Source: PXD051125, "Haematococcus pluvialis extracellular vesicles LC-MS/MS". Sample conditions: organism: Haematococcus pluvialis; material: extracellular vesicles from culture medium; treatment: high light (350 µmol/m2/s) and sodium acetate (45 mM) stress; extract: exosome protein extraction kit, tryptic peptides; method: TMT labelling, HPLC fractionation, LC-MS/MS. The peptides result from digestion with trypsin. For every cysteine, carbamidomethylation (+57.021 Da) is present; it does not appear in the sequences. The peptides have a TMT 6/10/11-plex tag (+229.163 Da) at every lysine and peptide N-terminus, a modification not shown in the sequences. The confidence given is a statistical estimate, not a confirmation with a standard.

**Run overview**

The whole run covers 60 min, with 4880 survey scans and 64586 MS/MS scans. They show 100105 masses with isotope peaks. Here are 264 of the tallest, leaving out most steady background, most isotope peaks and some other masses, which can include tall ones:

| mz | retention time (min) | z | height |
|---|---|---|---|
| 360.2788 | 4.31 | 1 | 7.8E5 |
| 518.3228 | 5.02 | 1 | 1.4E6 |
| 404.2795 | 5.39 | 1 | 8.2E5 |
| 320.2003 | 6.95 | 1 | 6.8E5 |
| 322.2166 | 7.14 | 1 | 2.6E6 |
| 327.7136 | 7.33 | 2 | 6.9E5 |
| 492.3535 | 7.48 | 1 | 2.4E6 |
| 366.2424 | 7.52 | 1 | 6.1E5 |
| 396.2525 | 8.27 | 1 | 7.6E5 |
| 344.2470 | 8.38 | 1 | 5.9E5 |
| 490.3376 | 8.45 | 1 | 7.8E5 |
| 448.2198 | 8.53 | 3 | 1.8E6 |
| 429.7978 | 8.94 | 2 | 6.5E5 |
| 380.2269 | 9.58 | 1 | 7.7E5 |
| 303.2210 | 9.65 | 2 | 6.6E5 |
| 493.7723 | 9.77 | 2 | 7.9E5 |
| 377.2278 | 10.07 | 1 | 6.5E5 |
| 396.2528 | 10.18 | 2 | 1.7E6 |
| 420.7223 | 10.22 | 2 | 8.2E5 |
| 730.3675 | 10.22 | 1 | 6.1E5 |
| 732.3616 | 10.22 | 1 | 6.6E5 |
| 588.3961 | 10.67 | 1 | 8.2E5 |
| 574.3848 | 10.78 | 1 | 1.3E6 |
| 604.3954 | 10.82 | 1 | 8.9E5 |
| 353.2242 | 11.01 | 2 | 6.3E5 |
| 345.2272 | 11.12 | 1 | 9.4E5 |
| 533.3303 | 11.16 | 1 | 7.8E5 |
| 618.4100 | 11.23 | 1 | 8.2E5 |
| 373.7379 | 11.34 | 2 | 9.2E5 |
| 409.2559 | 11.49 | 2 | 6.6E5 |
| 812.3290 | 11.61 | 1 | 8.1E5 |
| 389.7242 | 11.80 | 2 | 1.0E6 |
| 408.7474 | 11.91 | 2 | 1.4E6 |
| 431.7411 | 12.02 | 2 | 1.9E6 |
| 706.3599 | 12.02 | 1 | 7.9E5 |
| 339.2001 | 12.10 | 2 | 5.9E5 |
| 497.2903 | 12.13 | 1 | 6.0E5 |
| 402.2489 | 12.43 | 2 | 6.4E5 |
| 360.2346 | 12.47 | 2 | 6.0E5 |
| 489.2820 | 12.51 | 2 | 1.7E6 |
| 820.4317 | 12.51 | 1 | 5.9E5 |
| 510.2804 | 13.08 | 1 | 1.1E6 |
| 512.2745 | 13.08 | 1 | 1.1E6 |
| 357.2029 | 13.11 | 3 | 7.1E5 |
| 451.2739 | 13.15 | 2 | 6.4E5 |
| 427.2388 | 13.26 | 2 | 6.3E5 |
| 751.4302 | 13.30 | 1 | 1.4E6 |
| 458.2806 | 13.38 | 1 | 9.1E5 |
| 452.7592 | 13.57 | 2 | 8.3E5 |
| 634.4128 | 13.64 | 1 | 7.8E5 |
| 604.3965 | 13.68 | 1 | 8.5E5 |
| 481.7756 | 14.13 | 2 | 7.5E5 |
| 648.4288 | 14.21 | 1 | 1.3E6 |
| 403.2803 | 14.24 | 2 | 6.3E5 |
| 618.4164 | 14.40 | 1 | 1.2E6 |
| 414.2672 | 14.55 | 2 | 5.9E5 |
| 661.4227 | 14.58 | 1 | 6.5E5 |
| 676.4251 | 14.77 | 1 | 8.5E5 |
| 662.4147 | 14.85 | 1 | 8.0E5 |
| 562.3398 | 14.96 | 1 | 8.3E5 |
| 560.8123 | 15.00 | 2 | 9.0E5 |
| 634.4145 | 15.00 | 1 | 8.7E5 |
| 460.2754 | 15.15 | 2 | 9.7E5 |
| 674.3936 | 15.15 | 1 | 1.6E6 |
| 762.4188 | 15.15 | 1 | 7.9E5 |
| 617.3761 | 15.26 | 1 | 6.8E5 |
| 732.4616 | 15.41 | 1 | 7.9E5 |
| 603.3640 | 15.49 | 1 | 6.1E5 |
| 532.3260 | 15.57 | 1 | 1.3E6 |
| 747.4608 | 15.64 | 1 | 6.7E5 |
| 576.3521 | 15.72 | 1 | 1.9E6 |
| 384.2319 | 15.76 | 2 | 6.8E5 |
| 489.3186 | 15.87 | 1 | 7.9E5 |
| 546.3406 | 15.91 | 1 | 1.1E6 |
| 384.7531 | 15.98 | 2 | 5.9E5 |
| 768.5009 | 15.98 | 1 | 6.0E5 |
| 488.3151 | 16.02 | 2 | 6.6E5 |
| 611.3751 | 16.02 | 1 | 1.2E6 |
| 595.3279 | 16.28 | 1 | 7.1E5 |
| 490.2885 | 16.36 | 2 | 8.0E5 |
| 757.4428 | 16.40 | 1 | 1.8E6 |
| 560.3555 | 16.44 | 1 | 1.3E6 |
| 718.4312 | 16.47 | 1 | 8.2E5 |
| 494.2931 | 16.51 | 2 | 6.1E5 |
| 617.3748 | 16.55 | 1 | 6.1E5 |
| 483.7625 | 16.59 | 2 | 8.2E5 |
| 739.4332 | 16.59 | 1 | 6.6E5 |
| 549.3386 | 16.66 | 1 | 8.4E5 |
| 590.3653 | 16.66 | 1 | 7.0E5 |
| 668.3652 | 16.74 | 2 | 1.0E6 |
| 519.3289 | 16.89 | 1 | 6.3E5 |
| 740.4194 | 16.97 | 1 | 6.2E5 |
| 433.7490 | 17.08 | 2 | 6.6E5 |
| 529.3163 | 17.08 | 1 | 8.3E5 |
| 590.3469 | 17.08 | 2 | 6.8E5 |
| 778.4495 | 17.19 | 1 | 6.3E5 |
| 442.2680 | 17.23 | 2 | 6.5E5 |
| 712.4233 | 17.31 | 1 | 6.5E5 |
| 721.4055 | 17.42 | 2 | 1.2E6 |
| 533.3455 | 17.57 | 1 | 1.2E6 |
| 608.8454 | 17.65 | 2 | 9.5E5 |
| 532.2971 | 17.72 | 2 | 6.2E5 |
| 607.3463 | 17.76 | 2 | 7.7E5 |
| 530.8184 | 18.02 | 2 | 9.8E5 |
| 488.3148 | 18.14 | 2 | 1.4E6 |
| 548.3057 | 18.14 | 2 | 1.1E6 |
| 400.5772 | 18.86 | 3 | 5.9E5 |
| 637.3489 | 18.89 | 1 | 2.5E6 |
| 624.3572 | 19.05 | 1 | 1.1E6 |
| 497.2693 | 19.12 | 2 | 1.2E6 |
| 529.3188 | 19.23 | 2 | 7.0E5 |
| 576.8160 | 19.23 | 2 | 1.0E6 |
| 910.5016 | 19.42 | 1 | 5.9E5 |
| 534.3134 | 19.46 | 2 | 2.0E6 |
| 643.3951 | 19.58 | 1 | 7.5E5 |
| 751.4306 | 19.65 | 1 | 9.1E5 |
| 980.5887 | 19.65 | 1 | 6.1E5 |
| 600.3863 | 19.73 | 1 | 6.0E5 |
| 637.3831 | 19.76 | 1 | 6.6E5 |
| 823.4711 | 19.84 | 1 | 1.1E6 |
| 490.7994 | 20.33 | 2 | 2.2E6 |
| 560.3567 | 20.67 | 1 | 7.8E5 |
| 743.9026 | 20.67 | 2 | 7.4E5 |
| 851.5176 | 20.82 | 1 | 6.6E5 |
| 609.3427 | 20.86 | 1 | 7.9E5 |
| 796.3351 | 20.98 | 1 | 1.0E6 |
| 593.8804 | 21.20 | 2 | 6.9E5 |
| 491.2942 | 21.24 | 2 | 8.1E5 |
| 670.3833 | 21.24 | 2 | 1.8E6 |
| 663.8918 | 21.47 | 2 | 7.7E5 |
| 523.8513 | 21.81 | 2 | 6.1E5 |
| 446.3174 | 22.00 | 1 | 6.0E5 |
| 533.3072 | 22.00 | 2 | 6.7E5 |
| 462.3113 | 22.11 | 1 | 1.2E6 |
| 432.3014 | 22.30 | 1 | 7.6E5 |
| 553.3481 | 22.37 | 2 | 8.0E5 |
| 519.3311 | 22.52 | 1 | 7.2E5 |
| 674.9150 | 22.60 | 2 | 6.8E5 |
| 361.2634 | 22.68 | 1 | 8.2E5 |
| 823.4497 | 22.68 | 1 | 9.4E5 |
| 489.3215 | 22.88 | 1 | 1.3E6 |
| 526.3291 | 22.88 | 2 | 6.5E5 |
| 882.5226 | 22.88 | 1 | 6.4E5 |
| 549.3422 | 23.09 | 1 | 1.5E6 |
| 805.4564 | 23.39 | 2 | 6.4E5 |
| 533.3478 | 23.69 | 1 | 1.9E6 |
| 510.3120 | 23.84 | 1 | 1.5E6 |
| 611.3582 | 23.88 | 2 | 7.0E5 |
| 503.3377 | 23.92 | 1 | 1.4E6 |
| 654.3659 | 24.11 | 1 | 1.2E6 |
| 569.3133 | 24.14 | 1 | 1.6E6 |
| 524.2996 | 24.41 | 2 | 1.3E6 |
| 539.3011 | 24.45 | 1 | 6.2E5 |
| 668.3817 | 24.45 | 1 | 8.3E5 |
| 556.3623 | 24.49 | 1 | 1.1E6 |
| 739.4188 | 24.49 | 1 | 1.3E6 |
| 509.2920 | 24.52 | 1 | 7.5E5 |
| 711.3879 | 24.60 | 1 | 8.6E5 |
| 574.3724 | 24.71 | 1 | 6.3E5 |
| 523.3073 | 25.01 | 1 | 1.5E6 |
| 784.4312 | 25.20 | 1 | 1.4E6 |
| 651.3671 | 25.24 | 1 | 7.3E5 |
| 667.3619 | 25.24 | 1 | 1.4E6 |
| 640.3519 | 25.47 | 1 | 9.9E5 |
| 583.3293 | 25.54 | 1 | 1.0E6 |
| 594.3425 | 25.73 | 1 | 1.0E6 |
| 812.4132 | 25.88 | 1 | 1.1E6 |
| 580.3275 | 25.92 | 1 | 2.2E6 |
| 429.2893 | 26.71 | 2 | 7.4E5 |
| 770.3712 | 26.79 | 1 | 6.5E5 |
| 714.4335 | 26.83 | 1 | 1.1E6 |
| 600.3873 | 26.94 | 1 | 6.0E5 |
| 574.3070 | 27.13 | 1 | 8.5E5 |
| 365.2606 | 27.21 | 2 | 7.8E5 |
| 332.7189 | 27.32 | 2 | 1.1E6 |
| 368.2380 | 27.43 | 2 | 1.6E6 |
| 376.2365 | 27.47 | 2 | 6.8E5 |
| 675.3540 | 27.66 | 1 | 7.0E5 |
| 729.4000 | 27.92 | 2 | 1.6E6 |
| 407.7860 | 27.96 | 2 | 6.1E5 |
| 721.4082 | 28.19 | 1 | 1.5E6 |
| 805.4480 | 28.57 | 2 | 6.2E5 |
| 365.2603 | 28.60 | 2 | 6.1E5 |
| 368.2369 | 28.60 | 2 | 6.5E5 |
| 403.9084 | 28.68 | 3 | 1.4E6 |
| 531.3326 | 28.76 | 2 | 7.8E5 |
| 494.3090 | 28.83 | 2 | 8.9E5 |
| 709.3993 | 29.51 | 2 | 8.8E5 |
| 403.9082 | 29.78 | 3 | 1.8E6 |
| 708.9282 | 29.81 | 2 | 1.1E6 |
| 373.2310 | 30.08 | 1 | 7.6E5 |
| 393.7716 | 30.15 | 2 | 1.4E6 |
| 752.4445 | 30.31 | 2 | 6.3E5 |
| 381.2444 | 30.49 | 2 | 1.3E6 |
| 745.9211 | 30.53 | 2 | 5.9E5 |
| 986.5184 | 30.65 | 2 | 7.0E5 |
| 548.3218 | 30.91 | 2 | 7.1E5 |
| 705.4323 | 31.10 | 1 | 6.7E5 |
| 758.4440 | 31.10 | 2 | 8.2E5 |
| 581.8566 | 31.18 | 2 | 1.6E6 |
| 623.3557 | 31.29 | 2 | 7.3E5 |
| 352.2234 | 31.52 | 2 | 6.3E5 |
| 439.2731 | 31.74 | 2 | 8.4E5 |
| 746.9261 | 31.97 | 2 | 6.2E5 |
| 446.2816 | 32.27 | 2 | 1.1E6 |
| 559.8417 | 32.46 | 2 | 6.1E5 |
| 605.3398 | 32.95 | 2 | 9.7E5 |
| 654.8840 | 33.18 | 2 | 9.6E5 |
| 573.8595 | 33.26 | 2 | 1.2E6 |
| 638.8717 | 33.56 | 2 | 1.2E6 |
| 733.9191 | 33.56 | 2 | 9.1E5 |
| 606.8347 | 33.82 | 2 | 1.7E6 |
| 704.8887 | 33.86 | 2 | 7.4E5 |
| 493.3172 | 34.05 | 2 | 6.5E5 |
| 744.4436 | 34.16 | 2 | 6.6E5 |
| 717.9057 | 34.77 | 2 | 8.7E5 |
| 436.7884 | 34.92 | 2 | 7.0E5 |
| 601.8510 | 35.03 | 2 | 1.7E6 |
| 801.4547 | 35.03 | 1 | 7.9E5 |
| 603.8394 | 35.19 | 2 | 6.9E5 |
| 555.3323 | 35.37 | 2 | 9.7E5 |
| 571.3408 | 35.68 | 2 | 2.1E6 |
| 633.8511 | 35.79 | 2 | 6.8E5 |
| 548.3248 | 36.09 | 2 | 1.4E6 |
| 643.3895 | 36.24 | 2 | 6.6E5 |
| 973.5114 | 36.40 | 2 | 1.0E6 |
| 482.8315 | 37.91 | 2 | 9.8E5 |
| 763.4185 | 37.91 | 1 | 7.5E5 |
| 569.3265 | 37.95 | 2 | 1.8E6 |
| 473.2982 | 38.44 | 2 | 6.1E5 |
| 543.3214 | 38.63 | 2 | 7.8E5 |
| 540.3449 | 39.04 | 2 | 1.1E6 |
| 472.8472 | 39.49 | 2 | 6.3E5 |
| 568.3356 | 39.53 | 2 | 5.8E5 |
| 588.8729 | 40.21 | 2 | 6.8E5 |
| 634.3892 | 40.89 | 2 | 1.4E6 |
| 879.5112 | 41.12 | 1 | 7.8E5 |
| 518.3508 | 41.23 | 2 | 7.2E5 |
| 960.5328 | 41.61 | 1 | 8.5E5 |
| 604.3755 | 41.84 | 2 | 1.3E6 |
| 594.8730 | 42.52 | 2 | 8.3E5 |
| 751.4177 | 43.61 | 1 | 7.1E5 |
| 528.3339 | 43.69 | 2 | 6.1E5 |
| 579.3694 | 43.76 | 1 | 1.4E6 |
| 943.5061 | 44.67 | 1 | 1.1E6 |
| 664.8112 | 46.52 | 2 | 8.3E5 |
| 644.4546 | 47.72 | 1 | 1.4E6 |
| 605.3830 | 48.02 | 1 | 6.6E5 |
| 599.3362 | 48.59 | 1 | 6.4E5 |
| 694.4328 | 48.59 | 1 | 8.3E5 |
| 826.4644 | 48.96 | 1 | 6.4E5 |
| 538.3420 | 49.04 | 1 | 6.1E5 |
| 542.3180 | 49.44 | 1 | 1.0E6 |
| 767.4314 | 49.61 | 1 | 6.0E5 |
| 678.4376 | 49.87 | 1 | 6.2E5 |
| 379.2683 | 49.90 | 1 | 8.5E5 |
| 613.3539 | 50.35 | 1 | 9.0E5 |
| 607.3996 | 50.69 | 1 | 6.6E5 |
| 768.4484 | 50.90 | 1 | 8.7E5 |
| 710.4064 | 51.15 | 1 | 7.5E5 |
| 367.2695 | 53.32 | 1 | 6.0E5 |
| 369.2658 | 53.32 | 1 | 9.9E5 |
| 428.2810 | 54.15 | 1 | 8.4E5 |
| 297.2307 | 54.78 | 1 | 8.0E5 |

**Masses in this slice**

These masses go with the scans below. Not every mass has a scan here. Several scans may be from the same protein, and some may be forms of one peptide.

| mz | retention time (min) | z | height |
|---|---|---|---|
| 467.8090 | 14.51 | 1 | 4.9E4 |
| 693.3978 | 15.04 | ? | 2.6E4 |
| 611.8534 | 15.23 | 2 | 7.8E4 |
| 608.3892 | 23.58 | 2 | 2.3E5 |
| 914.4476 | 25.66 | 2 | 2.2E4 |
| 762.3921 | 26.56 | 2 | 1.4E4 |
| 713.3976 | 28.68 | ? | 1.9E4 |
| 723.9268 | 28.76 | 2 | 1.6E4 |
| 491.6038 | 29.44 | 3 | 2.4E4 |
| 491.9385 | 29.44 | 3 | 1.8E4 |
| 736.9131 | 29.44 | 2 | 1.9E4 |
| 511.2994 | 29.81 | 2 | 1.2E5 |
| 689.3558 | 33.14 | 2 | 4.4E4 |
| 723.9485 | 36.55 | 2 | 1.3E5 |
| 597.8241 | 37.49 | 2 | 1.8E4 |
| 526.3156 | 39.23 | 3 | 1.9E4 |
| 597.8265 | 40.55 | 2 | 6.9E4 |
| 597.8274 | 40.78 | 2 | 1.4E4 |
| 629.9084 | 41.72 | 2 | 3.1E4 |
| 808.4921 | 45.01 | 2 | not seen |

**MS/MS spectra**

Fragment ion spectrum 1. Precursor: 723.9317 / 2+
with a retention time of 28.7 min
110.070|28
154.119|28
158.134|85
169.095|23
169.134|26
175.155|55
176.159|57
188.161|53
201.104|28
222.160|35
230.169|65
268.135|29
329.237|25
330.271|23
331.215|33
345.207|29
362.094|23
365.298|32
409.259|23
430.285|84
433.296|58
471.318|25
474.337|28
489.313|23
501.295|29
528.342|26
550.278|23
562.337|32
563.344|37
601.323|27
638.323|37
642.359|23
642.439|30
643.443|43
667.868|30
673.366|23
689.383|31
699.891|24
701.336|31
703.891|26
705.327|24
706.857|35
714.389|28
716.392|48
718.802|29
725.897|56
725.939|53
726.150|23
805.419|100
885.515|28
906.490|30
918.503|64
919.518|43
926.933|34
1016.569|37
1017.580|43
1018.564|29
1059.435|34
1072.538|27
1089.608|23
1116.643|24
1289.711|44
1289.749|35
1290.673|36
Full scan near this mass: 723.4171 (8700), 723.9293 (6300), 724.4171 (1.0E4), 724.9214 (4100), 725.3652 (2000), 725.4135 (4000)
Matched peaks: 433.296 (y2), 562.337 (y3), 805.419 (y5), 918.503 (y6), 1017.580 (y7), 1116.643 (y8), 331.215 (b1), 430.285 (b2), 642.439 (b4), 885.515 (b6), 673.366 (y4-H2O), 230.169 (cleaved tag)
Call: TVVLNEEGK
Confidence in the match: 99%
From: ATP synthase subunit beta (HaLaN_08884, A0A699Z1C8, Haematococcus lacustris)

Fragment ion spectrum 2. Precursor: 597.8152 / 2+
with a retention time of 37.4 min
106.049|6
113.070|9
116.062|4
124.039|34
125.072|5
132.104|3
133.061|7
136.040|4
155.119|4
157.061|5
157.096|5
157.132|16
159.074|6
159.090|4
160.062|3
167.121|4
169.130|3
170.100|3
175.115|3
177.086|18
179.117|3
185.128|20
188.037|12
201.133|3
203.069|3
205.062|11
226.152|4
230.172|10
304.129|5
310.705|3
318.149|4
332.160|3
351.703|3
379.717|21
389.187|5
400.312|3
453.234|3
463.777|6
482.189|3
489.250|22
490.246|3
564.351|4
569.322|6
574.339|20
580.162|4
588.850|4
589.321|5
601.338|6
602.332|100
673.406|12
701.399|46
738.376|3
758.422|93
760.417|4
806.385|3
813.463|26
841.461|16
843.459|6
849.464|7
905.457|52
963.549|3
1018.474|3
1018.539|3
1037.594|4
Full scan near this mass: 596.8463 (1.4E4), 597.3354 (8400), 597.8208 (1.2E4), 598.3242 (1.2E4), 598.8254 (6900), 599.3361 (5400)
Matched peaks: 106.049 (y1), 177.086 (y2), 489.250 (b3), 602.332 (b4), 701.399 (b5), 758.422 (b6), 905.457 (b7), 1018.539 (b8), 159.074 (y2-H2O), 841.461 (b7-CH4SO), 574.339 (a4), 673.406 (a5), 157.096 (internal-VG), 157.132 (internal-LA-CO), 185.128 (internal-LA), 205.062 (internal-GM[Oxidation]), 304.129 (internal-VGM[Oxidation]), 318.149 (internal-GM[Oxidation]L), 332.160 (internal-M[Oxidation]LA)
Call: DSGLVGM[Oxidation]LAS
Confidence in the match: 99%
From: MPPA2 protein (HaLaN_01507, A0A699YG22, Haematococcus lacustris)

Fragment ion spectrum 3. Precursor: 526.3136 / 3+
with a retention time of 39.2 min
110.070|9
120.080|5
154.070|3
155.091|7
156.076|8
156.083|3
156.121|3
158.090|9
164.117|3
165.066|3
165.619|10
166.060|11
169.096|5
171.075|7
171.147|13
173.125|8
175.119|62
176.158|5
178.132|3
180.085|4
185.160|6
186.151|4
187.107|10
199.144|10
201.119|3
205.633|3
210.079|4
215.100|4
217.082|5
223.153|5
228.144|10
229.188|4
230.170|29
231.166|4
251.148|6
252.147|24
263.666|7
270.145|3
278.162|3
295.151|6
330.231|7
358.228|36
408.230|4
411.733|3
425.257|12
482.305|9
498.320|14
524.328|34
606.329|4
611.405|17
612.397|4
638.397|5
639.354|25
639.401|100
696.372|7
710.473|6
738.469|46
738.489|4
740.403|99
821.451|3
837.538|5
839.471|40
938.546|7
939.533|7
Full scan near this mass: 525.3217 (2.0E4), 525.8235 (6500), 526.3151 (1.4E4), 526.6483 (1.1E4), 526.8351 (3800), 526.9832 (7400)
Matched peaks: 175.119 (y1), 425.257 (y3), 524.328 (y4), 639.354 (y5), 740.403 (y6), 839.471 (y7), 938.546 (y8), 358.228 (b1), 639.401 (b4), 738.469 (b5), 837.538 (b6), 158.090 (y1-NH3), 295.151 (y2-NH3), 330.231 (a1), 498.320 (a3), 611.405 (a4), 710.473 (a5), 169.096 (internal-PA), 171.147 (internal-VV-CO), 199.144 (internal-VV), 217.082 (internal-TD), 223.153 (internal-LH-CO), 251.148 (internal-LH), 110.070 (imm(H)), 230.170 (cleaved tag)
Call: QPALVVTDVLHR
Confidence in the match: 99%
From: MPPA2 protein (HaLaN_01507, A0A699YG22, Haematococcus lacustris)

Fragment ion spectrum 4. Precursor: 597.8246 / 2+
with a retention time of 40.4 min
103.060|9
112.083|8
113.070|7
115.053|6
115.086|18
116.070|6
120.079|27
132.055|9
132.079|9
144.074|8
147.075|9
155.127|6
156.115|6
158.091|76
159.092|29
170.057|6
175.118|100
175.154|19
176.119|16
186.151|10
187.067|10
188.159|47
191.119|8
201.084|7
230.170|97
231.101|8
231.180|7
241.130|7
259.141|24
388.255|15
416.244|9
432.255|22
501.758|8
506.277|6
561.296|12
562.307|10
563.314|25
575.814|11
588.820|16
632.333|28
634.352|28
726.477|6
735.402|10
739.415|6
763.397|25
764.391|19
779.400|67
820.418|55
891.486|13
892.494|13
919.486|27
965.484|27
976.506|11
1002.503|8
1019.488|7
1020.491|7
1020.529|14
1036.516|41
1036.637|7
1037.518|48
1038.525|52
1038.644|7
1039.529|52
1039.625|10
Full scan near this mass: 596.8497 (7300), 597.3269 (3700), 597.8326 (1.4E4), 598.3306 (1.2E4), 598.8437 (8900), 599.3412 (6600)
Matched peaks: 175.118 (y1), 432.255 (y4), 561.296 (y5), 632.333 (y6), 779.400 (y7), 416.244 (b1), 563.314 (b2), 634.352 (b3), 763.397 (b4), 820.418 (b5), 919.486 (b6), 1020.529 (b7), 158.091 (y1-NH3), 259.141 (y2-NH3), 388.255 (a1), 735.402 (a4), 891.486 (a6), 588.820 (precursor-H2O^2), 201.084 (internal-AE), 120.079 (imm(F)), 159.092 (imm(W)), 230.170 (cleaved tag), 176.119 (y1 isotope), 892.494 (a6 isotope)
Call: WFAEGVTR
Confidence in the match: 99%
From: Glutaminyl-peptide cyclotransferase (HaLaN_09086, A0A699Z2M5, Haematococcus lacustris)

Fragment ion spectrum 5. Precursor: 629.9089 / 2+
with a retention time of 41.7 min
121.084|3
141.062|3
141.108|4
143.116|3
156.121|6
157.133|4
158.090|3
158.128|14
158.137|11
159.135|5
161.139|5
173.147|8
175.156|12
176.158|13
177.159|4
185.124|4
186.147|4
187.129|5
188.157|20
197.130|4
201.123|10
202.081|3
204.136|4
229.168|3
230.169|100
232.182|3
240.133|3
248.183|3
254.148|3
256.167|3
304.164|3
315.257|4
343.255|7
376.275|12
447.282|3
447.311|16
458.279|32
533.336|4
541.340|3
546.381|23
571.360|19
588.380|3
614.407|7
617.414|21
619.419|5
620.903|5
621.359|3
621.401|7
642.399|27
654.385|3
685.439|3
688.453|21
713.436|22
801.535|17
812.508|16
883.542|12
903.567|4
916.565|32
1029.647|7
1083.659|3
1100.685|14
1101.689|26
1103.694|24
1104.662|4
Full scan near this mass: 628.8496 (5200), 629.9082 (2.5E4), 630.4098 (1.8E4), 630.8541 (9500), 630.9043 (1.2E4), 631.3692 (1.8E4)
Matched peaks: 376.275 (y1), 447.311 (y2), 546.381 (y3), 617.414 (y4), 688.453 (y5), 801.535 (y6), 916.565 (y7), 343.255 (b1), 458.279 (b2), 571.360 (b3), 642.399 (b4), 713.436 (b5), 812.508 (b6), 883.542 (b7), 315.257 (a1), 614.407 (a4), 685.439 (a5), 620.903 (precursor-H2O^2), 621.401 (precursor-NH3^2), 256.167 (internal-LAA), 230.169 (cleaved tag)
Call: LDLAAVAK
Confidence in the match: 99%
From: RNA helicase (HaLaN_00824, A0A699YEG4, Haematococcus lacustris)

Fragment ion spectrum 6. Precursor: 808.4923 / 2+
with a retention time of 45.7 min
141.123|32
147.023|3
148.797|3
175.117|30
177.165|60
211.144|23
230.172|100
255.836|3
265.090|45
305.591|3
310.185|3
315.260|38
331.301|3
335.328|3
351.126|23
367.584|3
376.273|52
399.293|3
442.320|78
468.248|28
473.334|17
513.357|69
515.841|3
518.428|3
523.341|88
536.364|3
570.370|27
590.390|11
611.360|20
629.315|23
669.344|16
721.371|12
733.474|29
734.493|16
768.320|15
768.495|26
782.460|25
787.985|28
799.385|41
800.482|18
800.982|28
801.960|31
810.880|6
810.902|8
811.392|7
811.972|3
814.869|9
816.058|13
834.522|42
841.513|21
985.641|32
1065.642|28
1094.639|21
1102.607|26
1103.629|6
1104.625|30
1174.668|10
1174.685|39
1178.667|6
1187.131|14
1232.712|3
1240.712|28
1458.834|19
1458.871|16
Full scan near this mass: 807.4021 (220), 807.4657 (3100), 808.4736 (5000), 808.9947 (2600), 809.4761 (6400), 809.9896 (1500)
Matched peaks: 376.273 (y1), 523.341 (y2), 733.474 (y4), 834.522 (y5), 1103.629 (y8), 1174.668 (y9), 442.320 (b2), 513.357 (b3), 570.370 (b4), 782.460 (b6), 1240.712 (b10), 315.260 (a1)
Call: LVAGPDTPIFK
Confidence in the match: 99%
From: WD_REPEATS_REGION domain-containing protein (HaLaN_09224, A0A699YVX8, Haematococcus lacustris)

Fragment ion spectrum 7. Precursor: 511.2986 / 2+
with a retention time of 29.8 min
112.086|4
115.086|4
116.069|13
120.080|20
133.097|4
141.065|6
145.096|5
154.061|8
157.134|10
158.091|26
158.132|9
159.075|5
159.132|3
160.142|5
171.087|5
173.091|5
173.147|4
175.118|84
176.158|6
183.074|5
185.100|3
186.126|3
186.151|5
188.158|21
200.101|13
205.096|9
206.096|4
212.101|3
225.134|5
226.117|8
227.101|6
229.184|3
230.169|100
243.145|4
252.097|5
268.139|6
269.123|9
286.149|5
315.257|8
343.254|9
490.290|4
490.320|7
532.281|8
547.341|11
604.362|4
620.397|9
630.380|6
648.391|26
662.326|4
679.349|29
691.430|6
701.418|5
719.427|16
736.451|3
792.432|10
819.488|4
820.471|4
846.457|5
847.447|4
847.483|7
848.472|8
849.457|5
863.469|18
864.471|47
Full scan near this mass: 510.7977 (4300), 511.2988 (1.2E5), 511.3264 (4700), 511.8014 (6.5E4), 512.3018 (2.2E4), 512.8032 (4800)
Matched peaks: 175.118 (y1), 532.281 (y5), 679.349 (y6), 343.254 (b1), 490.320 (b2), 547.341 (b3), 648.391 (b4), 719.427 (b5), 847.483 (b6), 158.091 (y1-NH3), 286.149 (y2-NH3), 662.326 (y6-NH3), 630.380 (b4-H2O), 701.418 (b5-H2O), 315.257 (a1), 620.397 (a4), 691.430 (a5), 819.488 (a6), 112.086 (imm(R-NH3)), 120.080 (imm(F)), 230.169 (cleaved tag)
Call: IFGTAQR
Confidence in the match: 90%
From: eIF3 p110 (HaLaN_08279, A0A699YQE9, Haematococcus lacustris)

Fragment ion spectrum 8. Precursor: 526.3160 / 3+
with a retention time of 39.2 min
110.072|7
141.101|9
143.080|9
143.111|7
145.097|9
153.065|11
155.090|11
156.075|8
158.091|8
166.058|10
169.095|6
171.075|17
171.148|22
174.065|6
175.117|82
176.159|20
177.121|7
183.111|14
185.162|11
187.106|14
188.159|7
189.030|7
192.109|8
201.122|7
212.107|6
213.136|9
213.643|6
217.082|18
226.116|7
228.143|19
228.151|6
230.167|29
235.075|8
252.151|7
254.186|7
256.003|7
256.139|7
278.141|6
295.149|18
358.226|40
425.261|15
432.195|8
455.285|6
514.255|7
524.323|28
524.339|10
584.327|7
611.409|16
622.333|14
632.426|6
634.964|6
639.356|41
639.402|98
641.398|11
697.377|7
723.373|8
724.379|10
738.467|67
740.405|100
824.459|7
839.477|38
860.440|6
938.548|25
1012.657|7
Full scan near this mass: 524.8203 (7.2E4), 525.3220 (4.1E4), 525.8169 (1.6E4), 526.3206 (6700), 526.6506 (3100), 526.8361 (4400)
The same precursor as scan 3 and at about the same time. The peaks in common include scan 3's b5, y1, y3, y4, y5, y6, y7 and y8.
Matched peaks: 175.117 (y1), 425.261 (y3), 213.136 (y3^2), 524.323 (y4), 639.356 (y5), 740.405 (y6), 839.477 (y7), 938.548 (y8), 358.226 (b1), 455.285 (b2), 639.402 (b4), 738.467 (b5), 158.091 (y1-NH3), 295.149 (y2-NH3), 622.333 (y5-NH3), 723.373 (y6-NH3), 611.409 (a4), 141.101 (internal-PA-CO), 169.095 (internal-PA), 183.111 (internal-VT-H2O), 201.122 (internal-VT), 217.082 (internal-TD), 110.072 (imm(H))
Call: QPALVVTDVLHR
Confidence in the match: 99%
From: MPPA2 protein (HaLaN_01507, A0A699YG22, Haematococcus lacustris)

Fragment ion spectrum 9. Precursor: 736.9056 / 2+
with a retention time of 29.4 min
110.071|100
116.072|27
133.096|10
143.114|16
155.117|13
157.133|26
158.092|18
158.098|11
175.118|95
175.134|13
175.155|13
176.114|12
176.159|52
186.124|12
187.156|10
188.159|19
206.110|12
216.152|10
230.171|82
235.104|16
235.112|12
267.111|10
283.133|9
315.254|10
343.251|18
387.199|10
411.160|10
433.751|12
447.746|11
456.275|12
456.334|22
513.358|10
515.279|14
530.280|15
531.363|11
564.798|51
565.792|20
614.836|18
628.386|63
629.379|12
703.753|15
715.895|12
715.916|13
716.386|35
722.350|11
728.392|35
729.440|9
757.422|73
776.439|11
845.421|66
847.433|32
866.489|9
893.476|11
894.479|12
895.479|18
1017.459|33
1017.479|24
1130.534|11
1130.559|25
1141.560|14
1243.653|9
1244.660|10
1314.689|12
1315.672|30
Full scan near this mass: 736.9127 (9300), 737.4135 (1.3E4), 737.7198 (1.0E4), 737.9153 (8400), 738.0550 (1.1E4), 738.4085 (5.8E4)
Matched peaks: 175.118 (y1), 716.386 (y6), 845.421 (y7), 1017.479 (y9), 1130.559 (y10), 565.792 (y10^2), 343.251 (b1), 456.334 (b2), 513.358 (b3), 628.386 (b4), 757.422 (b5), 894.479 (b6), 447.746 (b6^2), 564.798 (b8^2), 158.092 (y1-NH3), 315.254 (a1), 866.489 (a6), 728.392 (precursor-NH3^2), 110.071 (imm(H)), 230.171 (cleaved tag)
Call: ILGDEHYAVAR
Confidence in the match: 99%
From: ATP synthase subunit beta (HaLaN_08884, A0A699Z1C8, Haematococcus lacustris)

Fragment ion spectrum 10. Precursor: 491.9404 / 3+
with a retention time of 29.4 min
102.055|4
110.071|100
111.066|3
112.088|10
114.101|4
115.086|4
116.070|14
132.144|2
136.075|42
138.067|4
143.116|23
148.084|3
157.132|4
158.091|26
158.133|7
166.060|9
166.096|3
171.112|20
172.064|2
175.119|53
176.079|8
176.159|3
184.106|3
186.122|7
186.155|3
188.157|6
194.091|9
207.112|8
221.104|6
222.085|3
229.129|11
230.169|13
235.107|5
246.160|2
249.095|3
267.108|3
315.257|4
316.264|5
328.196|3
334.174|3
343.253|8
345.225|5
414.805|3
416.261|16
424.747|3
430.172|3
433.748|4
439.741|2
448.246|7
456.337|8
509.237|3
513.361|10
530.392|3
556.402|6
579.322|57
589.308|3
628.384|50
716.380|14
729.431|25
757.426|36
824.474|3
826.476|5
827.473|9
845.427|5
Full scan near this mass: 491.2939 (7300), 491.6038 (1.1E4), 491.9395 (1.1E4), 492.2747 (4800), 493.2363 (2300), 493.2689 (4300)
Matched peaks: 175.119 (y1), 246.160 (y2), 345.225 (y3), 416.261 (y4), 579.322 (y5), 716.380 (y6), 845.427 (y7), 509.237 (y9^2), 343.253 (b1), 456.337 (b2), 513.361 (b3), 628.384 (b4), 757.426 (b5), 158.091 (y1-NH3), 229.129 (y2-NH3), 328.196 (y3-NH3), 315.257 (a1), 729.431 (a5), 143.116 (internal-LG-CO), 171.112 (internal-LG), 207.112 (internal-YA-CO), 235.107 (internal-YA), 249.095 (internal-EH-H2O), 267.108 (internal-EH), 334.174 (internal-YAV), 430.172 (internal-EHY), 102.055 (imm(E)), 110.071 (imm(H)), 136.075 (imm(Y)), 230.169 (cleaved tag)
Call: ILGDEHYAVAR via the M+1 peak
Confidence in the match: 99%
From: ATP synthase subunit beta (HaLaN_08884, A0A699Z1C8, Haematococcus lacustris)

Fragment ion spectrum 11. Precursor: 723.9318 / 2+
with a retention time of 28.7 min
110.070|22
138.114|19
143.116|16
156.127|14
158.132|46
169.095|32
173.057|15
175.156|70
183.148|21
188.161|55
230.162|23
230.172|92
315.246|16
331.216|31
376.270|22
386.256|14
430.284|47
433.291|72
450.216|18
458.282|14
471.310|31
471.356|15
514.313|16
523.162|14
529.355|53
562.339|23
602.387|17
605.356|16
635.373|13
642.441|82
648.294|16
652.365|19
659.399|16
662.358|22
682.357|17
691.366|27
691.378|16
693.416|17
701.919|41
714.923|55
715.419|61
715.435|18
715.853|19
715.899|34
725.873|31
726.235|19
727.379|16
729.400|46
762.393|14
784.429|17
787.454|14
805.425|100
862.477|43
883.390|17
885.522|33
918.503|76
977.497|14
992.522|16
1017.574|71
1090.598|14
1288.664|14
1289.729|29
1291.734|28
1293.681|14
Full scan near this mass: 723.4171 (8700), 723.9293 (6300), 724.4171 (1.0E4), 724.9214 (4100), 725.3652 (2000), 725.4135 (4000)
Same precursor as scan 1 and at about the same time. Shared peaks include scan 1's b2, b4, b6, y2, y3, y5, y6 and y7.
Matched peaks: 376.270 (y1), 433.291 (y2), 562.339 (y3), 691.378 (y4), 805.425 (y5), 918.503 (y6), 1017.574 (y7), 331.216 (b1), 430.284 (b2), 529.355 (b3), 642.441 (b4), 885.522 (b6), 714.923 (precursor-H2O^2), 715.419 (precursor-NH3^2)
Call: TVVLNEEGK
Confidence in the match: 99%
From: ATP synthase subunit beta (HaLaN_08884, A0A699Z1C8, Haematococcus lacustris)

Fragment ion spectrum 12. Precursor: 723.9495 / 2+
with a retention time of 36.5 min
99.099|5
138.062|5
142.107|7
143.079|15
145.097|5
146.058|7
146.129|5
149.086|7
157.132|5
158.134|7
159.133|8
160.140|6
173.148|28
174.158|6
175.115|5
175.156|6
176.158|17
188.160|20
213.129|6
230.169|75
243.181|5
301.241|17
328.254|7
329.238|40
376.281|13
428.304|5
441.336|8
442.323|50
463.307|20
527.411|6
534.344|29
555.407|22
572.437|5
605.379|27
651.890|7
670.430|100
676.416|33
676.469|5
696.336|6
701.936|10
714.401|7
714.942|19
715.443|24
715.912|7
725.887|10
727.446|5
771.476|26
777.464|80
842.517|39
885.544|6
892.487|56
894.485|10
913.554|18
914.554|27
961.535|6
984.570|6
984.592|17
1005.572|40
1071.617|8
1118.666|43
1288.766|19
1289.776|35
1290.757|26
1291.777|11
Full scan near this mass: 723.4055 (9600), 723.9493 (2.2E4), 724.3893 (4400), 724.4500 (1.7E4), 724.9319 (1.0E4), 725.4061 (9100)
Matched peaks: 376.281 (y1), 463.307 (y2), 534.344 (y3), 605.379 (y4), 676.416 (y5), 777.464 (y6), 892.487 (y7), 1005.572 (y8), 1118.666 (y9), 329.238 (b1), 442.323 (b2), 555.407 (b3), 670.430 (b4), 771.476 (b5), 842.517 (b6), 913.554 (b7), 984.592 (b8), 1071.617 (b9), 301.241 (a1), 527.411 (a3), 714.942 (precursor-H2O^2), 715.443 (precursor-NH3^2), 230.169 (cleaved tag)
Call: VILDTAAASK
Confidence in the match: 99%
From: Uncharacterized protein (HaLaN_28027, A0A6A0A9G0, Haematococcus lacustris)

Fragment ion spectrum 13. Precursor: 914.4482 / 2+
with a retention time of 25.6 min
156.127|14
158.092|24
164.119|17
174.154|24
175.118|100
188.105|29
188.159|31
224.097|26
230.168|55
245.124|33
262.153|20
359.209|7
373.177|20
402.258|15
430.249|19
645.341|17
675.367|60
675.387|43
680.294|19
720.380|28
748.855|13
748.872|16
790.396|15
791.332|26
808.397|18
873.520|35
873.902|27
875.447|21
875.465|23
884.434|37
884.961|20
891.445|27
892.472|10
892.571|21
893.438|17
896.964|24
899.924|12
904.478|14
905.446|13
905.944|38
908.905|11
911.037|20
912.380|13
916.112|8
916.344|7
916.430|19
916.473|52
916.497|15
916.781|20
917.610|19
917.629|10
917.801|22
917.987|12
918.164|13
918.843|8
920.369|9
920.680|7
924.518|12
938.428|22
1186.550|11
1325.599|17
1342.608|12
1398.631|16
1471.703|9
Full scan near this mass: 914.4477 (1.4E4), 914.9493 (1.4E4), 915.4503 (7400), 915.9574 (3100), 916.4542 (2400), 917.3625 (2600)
Matched peaks: 175.118 (y1), 262.153 (y2), 675.387 (y7), 790.396 (y8), 891.445 (y9), 1398.631 (y14), 359.209 (b1), 430.249 (b2), 645.341 (b5), 808.397 (b6), 1325.599 (b11), 158.092 (y1-NH3), 245.124 (y2-NH3), 373.177 (y4-NH3), 402.258 (a2), 905.446 (precursor-H2O^2), 905.944 (precursor-NH3^2), 230.168 (cleaved tag)
Call: EAGSAYETDATLGASR
Confidence in the match: 99%
From: MPPA2 protein (HaLaN_01507, A0A699YG22, Haematococcus lacustris)

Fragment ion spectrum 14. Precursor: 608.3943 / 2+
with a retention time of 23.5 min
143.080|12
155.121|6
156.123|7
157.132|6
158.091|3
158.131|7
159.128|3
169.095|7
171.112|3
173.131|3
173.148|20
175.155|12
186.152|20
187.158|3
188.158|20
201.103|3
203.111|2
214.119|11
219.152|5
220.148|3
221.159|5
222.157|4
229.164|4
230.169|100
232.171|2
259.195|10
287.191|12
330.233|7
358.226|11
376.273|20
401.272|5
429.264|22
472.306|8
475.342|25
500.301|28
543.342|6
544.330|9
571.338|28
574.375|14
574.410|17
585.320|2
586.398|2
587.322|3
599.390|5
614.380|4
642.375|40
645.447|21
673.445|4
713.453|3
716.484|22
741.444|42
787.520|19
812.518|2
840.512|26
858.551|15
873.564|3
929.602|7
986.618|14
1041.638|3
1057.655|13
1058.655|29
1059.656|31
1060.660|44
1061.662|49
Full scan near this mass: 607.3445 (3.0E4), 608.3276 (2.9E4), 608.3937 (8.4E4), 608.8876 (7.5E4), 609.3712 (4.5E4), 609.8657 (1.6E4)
Matched peaks: 376.273 (y1), 475.342 (y2), 574.410 (y3), 645.447 (y4), 716.484 (y5), 787.520 (y6), 858.551 (y7), 929.602 (y8), 287.191 (b1), 358.226 (b2), 429.264 (b3), 500.301 (b4), 571.338 (b5), 642.375 (b6), 741.444 (b7), 840.512 (b8), 259.195 (a1), 330.233 (a2), 401.272 (a3), 472.306 (a4), 543.342 (a5), 614.380 (a6), 812.518 (a8), 599.390 (precursor-H2O^2), 143.080 (internal-AA), 171.112 (internal-AV), 214.119 (internal-AAA), 230.169 (cleaved tag)
Call: GAAAAAVVK
Confidence in the match: 99%
From: MPPA2 protein (HaLaN_01507, A0A699YG22, Haematococcus lacustris)

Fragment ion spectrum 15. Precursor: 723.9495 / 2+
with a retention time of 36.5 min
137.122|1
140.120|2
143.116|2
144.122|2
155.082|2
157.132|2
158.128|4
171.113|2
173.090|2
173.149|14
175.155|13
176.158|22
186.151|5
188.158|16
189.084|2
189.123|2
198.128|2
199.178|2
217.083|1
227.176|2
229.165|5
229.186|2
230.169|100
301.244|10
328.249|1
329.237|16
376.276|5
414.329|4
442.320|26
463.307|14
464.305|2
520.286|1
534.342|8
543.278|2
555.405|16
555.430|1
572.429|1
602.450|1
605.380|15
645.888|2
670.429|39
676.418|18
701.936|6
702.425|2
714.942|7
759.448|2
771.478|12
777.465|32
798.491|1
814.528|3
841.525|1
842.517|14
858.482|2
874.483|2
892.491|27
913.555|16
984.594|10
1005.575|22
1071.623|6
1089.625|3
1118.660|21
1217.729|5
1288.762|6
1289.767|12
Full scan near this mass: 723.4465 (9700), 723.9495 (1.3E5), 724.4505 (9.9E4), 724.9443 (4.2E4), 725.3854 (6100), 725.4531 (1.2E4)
The same precursor as scan 12 and at about the same time. The peaks in common include that scan's y2, y3, y4, y5, y6, y7, y8 and y9.
Matched peaks: 376.276 (y1), 463.307 (y2), 534.342 (y3), 605.380 (y4), 676.418 (y5), 777.465 (y6), 892.491 (y7), 1005.575 (y8), 1118.660 (y9), 329.237 (b1), 442.320 (b2), 555.405 (b3), 670.429 (b4), 771.478 (b5), 842.517 (b6), 913.555 (b7), 984.594 (b8), 1071.623 (b9), 759.448 (y6-H2O), 874.483 (y7-H2O), 301.244 (a1), 414.329 (a2), 714.942 (precursor-H2O^2), 155.082 (internal-TA-H2O), 173.090 (internal-TA), 199.178 (internal-IL-CO), 217.083 (internal-DT), 227.176 (internal-IL), 230.169 (cleaved tag)
Call: VILDTAAASK
Confidence in the match: 99%
From: Uncharacterized protein (HaLaN_28027, A0A6A0A9G0, Haematococcus lacustris)

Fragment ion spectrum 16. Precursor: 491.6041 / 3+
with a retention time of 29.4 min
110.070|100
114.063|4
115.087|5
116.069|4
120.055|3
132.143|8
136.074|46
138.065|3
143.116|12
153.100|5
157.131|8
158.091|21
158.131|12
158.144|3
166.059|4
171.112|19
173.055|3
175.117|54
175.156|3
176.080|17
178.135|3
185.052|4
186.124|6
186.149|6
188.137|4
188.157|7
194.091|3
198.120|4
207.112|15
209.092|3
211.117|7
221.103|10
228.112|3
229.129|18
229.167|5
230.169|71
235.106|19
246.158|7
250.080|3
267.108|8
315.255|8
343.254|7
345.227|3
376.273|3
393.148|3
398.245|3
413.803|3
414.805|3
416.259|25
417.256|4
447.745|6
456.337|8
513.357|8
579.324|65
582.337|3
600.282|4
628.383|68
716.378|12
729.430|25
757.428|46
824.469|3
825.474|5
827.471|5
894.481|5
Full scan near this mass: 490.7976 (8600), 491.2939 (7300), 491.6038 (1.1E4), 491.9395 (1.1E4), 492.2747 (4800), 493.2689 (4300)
The same neutral mass as scan 9, in a different charge state and at about the same time. Shared peaks include scan 9's b2, b3, b4, b5, b6, b6^2, y1 and y6.
Matched peaks: 175.117 (y1), 246.158 (y2), 345.227 (y3), 416.259 (y4), 579.324 (y5), 716.378 (y6), 343.254 (b1), 456.337 (b2), 513.357 (b3), 628.383 (b4), 757.428 (b5), 894.481 (b6), 447.745 (b6^2), 158.091 (y1-NH3), 229.129 (y2-NH3), 315.255 (a1), 729.430 (a5), 143.116 (internal-LG-CO), 171.112 (internal-LG), 173.055 (internal-GD), 207.112 (internal-YA-CO), 235.106 (internal-YA), 267.108 (internal-EH), 110.070 (imm(H)), 136.074 (imm(Y)), 230.169 (cleaved tag)
Call: ILGDEHYAVAR
Confidence in the match: 99%
From: ATP synthase subunit beta (HaLaN_08884, A0A699Z1C8, Haematococcus lacustris)

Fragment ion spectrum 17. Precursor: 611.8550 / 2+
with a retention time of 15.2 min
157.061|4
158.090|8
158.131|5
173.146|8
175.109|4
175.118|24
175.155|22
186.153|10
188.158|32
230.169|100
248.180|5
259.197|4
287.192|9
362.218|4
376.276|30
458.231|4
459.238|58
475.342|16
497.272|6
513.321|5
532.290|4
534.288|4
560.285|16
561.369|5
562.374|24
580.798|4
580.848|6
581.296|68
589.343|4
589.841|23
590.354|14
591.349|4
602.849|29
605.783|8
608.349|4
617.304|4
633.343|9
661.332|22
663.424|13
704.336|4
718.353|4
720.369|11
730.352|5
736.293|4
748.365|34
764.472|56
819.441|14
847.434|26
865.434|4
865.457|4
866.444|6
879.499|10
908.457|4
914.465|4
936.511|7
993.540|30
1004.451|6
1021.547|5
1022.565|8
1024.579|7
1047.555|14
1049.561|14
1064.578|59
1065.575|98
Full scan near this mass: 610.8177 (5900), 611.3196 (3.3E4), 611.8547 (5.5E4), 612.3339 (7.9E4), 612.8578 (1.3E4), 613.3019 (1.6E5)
Matched peaks: 376.276 (y1), 475.342 (y2), 562.374 (y3), 663.424 (y4), 764.472 (y5), 879.499 (y6), 936.511 (y7), 287.192 (b1), 459.238 (b3), 560.285 (b4), 661.332 (b5), 748.365 (b6), 847.434 (b7), 730.352 (b6-H2O), 259.197 (a1), 532.290 (a4), 633.343 (a5), 720.369 (a6), 819.441 (a7), 602.849 (precursor-H2O^2), 230.169 (cleaved tag)
Call: GGDTTSVK
Confidence in the match: 99%
From: DNA topoisomerase 1 (HaLaN_17326, A0A699ZMR9, Haematococcus lacustris)

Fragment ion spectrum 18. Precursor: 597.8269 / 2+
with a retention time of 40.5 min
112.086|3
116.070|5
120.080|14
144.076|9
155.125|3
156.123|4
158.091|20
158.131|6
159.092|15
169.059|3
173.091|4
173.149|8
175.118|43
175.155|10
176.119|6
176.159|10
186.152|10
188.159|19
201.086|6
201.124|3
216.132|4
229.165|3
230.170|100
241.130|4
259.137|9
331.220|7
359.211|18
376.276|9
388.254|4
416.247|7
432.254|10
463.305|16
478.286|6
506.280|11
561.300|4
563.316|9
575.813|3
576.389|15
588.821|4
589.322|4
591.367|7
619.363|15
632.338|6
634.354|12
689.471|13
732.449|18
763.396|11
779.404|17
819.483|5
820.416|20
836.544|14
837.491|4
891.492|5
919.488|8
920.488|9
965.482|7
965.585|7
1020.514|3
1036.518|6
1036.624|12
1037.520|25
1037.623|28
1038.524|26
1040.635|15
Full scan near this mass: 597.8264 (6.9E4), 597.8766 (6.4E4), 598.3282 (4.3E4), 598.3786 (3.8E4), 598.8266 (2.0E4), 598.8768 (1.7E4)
Same precursor as scan 4 and at about the same time. Shared peaks include scan 4's b4, b5, b6, y1, y4, y5, y6 and y7.
Matched peaks: 175.118 (y1), 432.254 (y4), 561.300 (y5), 632.338 (y6), 779.404 (y7), 416.247 (b1), 563.316 (b2), 634.354 (b3), 763.396 (b4), 820.416 (b5), 919.488 (b6), 158.091 (y1-NH3), 259.137 (y2-NH3), 388.254 (a1), 891.492 (a6), 588.821 (precursor-H2O^2), 112.086 (imm(R-NH3)), 120.080 (imm(F)), 159.092 (imm(W)), 230.170 (cleaved tag), 589.322 (precursor-H2O^2 isotope), 920.488 (b6 isotope)
Call: WFAEGVTR
Confidence in the match: 99%
From: Glutaminyl-peptide cyclotransferase (HaLaN_09086, A0A699Z2M5, Haematococcus lacustris)

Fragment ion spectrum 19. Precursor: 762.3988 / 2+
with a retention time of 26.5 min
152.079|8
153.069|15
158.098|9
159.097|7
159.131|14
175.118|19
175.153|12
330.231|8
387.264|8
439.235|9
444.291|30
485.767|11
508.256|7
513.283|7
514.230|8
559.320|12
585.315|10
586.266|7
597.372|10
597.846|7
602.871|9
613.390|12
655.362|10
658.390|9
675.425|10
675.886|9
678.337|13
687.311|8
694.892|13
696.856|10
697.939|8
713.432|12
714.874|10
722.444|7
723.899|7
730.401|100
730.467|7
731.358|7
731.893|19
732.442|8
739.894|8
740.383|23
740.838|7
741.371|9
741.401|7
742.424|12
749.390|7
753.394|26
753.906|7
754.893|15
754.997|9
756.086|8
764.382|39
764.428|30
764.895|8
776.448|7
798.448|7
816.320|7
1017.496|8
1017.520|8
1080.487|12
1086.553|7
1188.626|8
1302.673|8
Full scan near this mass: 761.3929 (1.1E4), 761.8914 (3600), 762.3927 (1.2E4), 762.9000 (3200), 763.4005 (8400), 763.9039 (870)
Matched peaks: 175.118 (y1), 387.264 (y3), 444.291 (y4), 559.320 (y5), 1080.487 (b8), 730.401 (precursor-CH4SO^2), 753.394 (precursor-H2O^2)
Call: TIAM[Oxidation]DSTDGLVR
Confidence in the match: 90%
From: ATP synthase subunit beta (HaLaN_08884, A0A699Z1C8, Haematococcus lacustris)

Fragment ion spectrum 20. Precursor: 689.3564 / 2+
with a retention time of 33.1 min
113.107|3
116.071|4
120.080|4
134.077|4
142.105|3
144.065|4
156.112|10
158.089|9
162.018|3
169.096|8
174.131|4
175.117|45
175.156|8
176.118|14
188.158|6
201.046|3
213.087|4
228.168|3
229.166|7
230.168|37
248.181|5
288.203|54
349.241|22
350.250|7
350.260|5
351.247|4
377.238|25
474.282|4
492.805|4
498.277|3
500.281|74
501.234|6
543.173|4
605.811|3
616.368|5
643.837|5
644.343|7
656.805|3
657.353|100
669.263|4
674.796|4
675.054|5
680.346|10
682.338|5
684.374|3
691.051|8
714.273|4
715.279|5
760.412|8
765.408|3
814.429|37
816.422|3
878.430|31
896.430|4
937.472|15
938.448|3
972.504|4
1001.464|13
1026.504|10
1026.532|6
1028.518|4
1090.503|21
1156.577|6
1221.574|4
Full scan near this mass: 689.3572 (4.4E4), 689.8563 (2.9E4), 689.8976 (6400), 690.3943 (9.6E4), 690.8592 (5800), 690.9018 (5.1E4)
Matched peaks: 175.117 (y1), 288.203 (y2), 500.281 (y4), 1001.464 (y9), 501.234 (y9^2), 377.238 (b1), 616.368 (b4), 878.430 (b6), 1090.503 (b8), 937.472 (y9-CH4SO), 814.429 (b6-CH4SO), 1026.504 (b8-CH4SO), 349.241 (a1), 657.353 (precursor-CH4SO^2), 680.346 (precursor-H2O^2), 169.096 (internal-PA), 213.087 (internal-DP), 120.080 (imm(F)), 230.168 (cleaved tag), 176.118 (y1 isotope)
Call: FPAAM[Oxidation]DPDLR
Confidence in the match: 98%
From: WD_REPEATS_REGION domain-containing protein (HaLaN_09224, A0A699YVX8, Haematococcus lacustris)

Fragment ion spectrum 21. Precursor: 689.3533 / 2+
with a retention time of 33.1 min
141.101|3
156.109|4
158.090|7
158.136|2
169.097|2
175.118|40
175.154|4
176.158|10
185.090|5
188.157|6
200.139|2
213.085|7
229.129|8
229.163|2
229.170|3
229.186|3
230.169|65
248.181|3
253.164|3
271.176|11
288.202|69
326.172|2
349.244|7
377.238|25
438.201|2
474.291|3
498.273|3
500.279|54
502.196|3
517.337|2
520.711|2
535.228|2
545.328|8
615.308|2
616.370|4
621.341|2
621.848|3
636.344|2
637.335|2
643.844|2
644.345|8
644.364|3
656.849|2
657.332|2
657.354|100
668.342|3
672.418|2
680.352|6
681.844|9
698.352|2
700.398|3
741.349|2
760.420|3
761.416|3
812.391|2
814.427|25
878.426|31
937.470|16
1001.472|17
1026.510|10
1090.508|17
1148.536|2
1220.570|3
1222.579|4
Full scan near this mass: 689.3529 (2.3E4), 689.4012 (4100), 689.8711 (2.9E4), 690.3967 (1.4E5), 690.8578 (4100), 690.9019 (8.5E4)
Same precursor as scan 20 and at about the same time. Shared peaks include that scan's b1, b4, b6, b8, y1, y2, y4 and y9.
Matched peaks: 175.118 (y1), 288.202 (y2), 500.279 (y4), 615.308 (y5), 1001.472 (y9), 377.238 (b1), 474.291 (b2), 545.328 (b3), 616.370 (b4), 878.426 (b6), 1090.508 (b8), 158.090 (y1-NH3), 271.176 (y2-NH3), 937.470 (y9-CH4SO), 814.427 (b6-CH4SO), 1026.510 (b8-CH4SO), 349.244 (a1), 517.337 (a3), 657.354 (precursor-CH4SO^2), 680.352 (precursor-H2O^2), 141.101 (internal-PA-CO), 169.097 (internal-PA), 185.090 (internal-DP-CO), 213.085 (internal-DP), 326.172 (internal-PDL), 502.196 (internal-PAAM[Oxidation]D), 230.169 (cleaved tag)
Call: FPAAM[Oxidation]DPDLR
Confidence in the match: 99%
From: WD_REPEATS_REGION domain-containing protein (HaLaN_09224, A0A699YVX8, Haematococcus lacustris)

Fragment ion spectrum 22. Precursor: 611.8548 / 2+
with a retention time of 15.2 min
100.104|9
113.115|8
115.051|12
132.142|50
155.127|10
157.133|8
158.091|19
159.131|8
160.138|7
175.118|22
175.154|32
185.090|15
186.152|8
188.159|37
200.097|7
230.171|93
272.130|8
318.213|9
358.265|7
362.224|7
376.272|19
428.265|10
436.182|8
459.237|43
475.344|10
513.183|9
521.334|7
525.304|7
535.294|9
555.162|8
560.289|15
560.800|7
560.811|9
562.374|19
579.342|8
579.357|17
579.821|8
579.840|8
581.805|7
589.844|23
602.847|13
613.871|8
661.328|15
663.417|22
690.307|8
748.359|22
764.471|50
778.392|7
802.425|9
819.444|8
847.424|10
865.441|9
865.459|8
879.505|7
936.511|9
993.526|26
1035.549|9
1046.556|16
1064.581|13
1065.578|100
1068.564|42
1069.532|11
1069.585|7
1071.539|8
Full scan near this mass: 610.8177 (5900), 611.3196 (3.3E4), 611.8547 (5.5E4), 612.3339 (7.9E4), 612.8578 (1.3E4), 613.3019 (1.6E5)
The same precursor as scan 17 and at about the same time. Shared peaks include scan 17's b7, y1, y2, y3, y4, y5, y6 and y7.
Matched peaks: 376.272 (y1), 475.344 (y2), 562.374 (y3), 663.417 (y4), 764.471 (y5), 879.505 (y6), 936.511 (y7), 459.237 (b3), 560.289 (b4), 661.328 (b5), 748.359 (b6), 847.424 (b7), 602.847 (precursor-H2O^2)
Call: GGDTTSVK
Confidence in the match: 99%
From: DNA topoisomerase 1 (HaLaN_17326, A0A699ZMR9, Haematococcus lacustris)

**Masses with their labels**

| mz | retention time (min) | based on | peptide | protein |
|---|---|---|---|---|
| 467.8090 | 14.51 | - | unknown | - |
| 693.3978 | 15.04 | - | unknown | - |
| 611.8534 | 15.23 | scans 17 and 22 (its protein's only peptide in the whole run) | GGDTTSVK | DNA topoisomerase 1 (A0A699ZMR9) (rests on one peptide) |
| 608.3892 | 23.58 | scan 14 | GAAAAAVVK | MPPA2 protein (A0A699YG22) |
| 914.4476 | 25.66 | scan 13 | EAGSAYETDATLGASR | MPPA2 protein (A0A699YG22) |
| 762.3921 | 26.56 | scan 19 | TIAM[Oxidation]DSTDGLVR | ATP synthase subunit beta (A0A699Z1C8) |
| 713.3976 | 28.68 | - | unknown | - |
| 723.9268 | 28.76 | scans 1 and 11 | TVVLNEEGK | ATP synthase subunit beta (A0A699Z1C8) |
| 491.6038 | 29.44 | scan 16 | ILGDEHYAVAR | ATP synthase subunit beta (A0A699Z1C8) |
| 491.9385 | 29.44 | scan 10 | ILGDEHYAVAR via the M+1 peak | ATP synthase subunit beta (A0A699Z1C8) |
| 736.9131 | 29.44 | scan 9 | ILGDEHYAVAR | ATP synthase subunit beta (A0A699Z1C8) |
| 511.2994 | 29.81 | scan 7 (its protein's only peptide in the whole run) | IFGTAQR | eIF3 p110 (A0A699YQE9) (rests on one peptide) |
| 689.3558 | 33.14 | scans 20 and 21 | FPAAM[Oxidation]DPDLR | WD_REPEATS_REGION domain-containing protein (A0A699YVX8) |
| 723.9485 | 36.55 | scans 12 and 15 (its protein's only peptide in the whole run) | VILDTAAASK | Uncharacterized protein (A0A6A0A9G0) (rests on one peptide) |
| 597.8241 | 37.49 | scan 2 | DSGLVGM[Oxidation]LAS | MPPA2 protein (A0A699YG22) |
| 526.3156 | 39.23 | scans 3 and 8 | QPALVVTDVLHR | MPPA2 protein (A0A699YG22) |
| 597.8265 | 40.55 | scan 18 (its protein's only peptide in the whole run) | WFAEGVTR | Glutaminyl-peptide cyclotransferase (A0A699Z2M5) (rests on one peptide) |
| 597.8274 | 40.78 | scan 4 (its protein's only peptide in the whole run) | WFAEGVTR | Glutaminyl-peptide cyclotransferase (A0A699Z2M5) (rests on one peptide) |
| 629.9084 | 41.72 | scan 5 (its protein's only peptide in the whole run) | LDLAAVAK | RNA helicase (A0A699YEG4) (rests on one peptide) |
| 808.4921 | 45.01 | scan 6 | LVAGPDTPIFK | WD_REPEATS_REGION domain-containing protein (A0A699YVX8) |

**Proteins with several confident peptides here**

- Scans 1, 9, 10, 11, 16 and 19: 3 peptides of ATP synthase subunit beta (HaLaN_08884, A0A699Z1C8, Haematococcus lacustris). These scans cover residues 84-95, 382-392 and 639-647 of its 657 residues.
- Scans 2, 3, 8, 13 and 14: 4 peptides of MPPA2 protein (HaLaN_01507, A0A699YG22, Haematococcus lacustris). These scans cover residues 136-151, 238-249, 356-364 and 396-405 of its 521 residues.
- Scans 6, 20 and 21: 2 peptides of WD_REPEATS_REGION domain-containing protein (HaLaN_09224, A0A699YVX8, Haematococcus lacustris). These scans cover residues 160-169 and 529-539 of its 560 residues.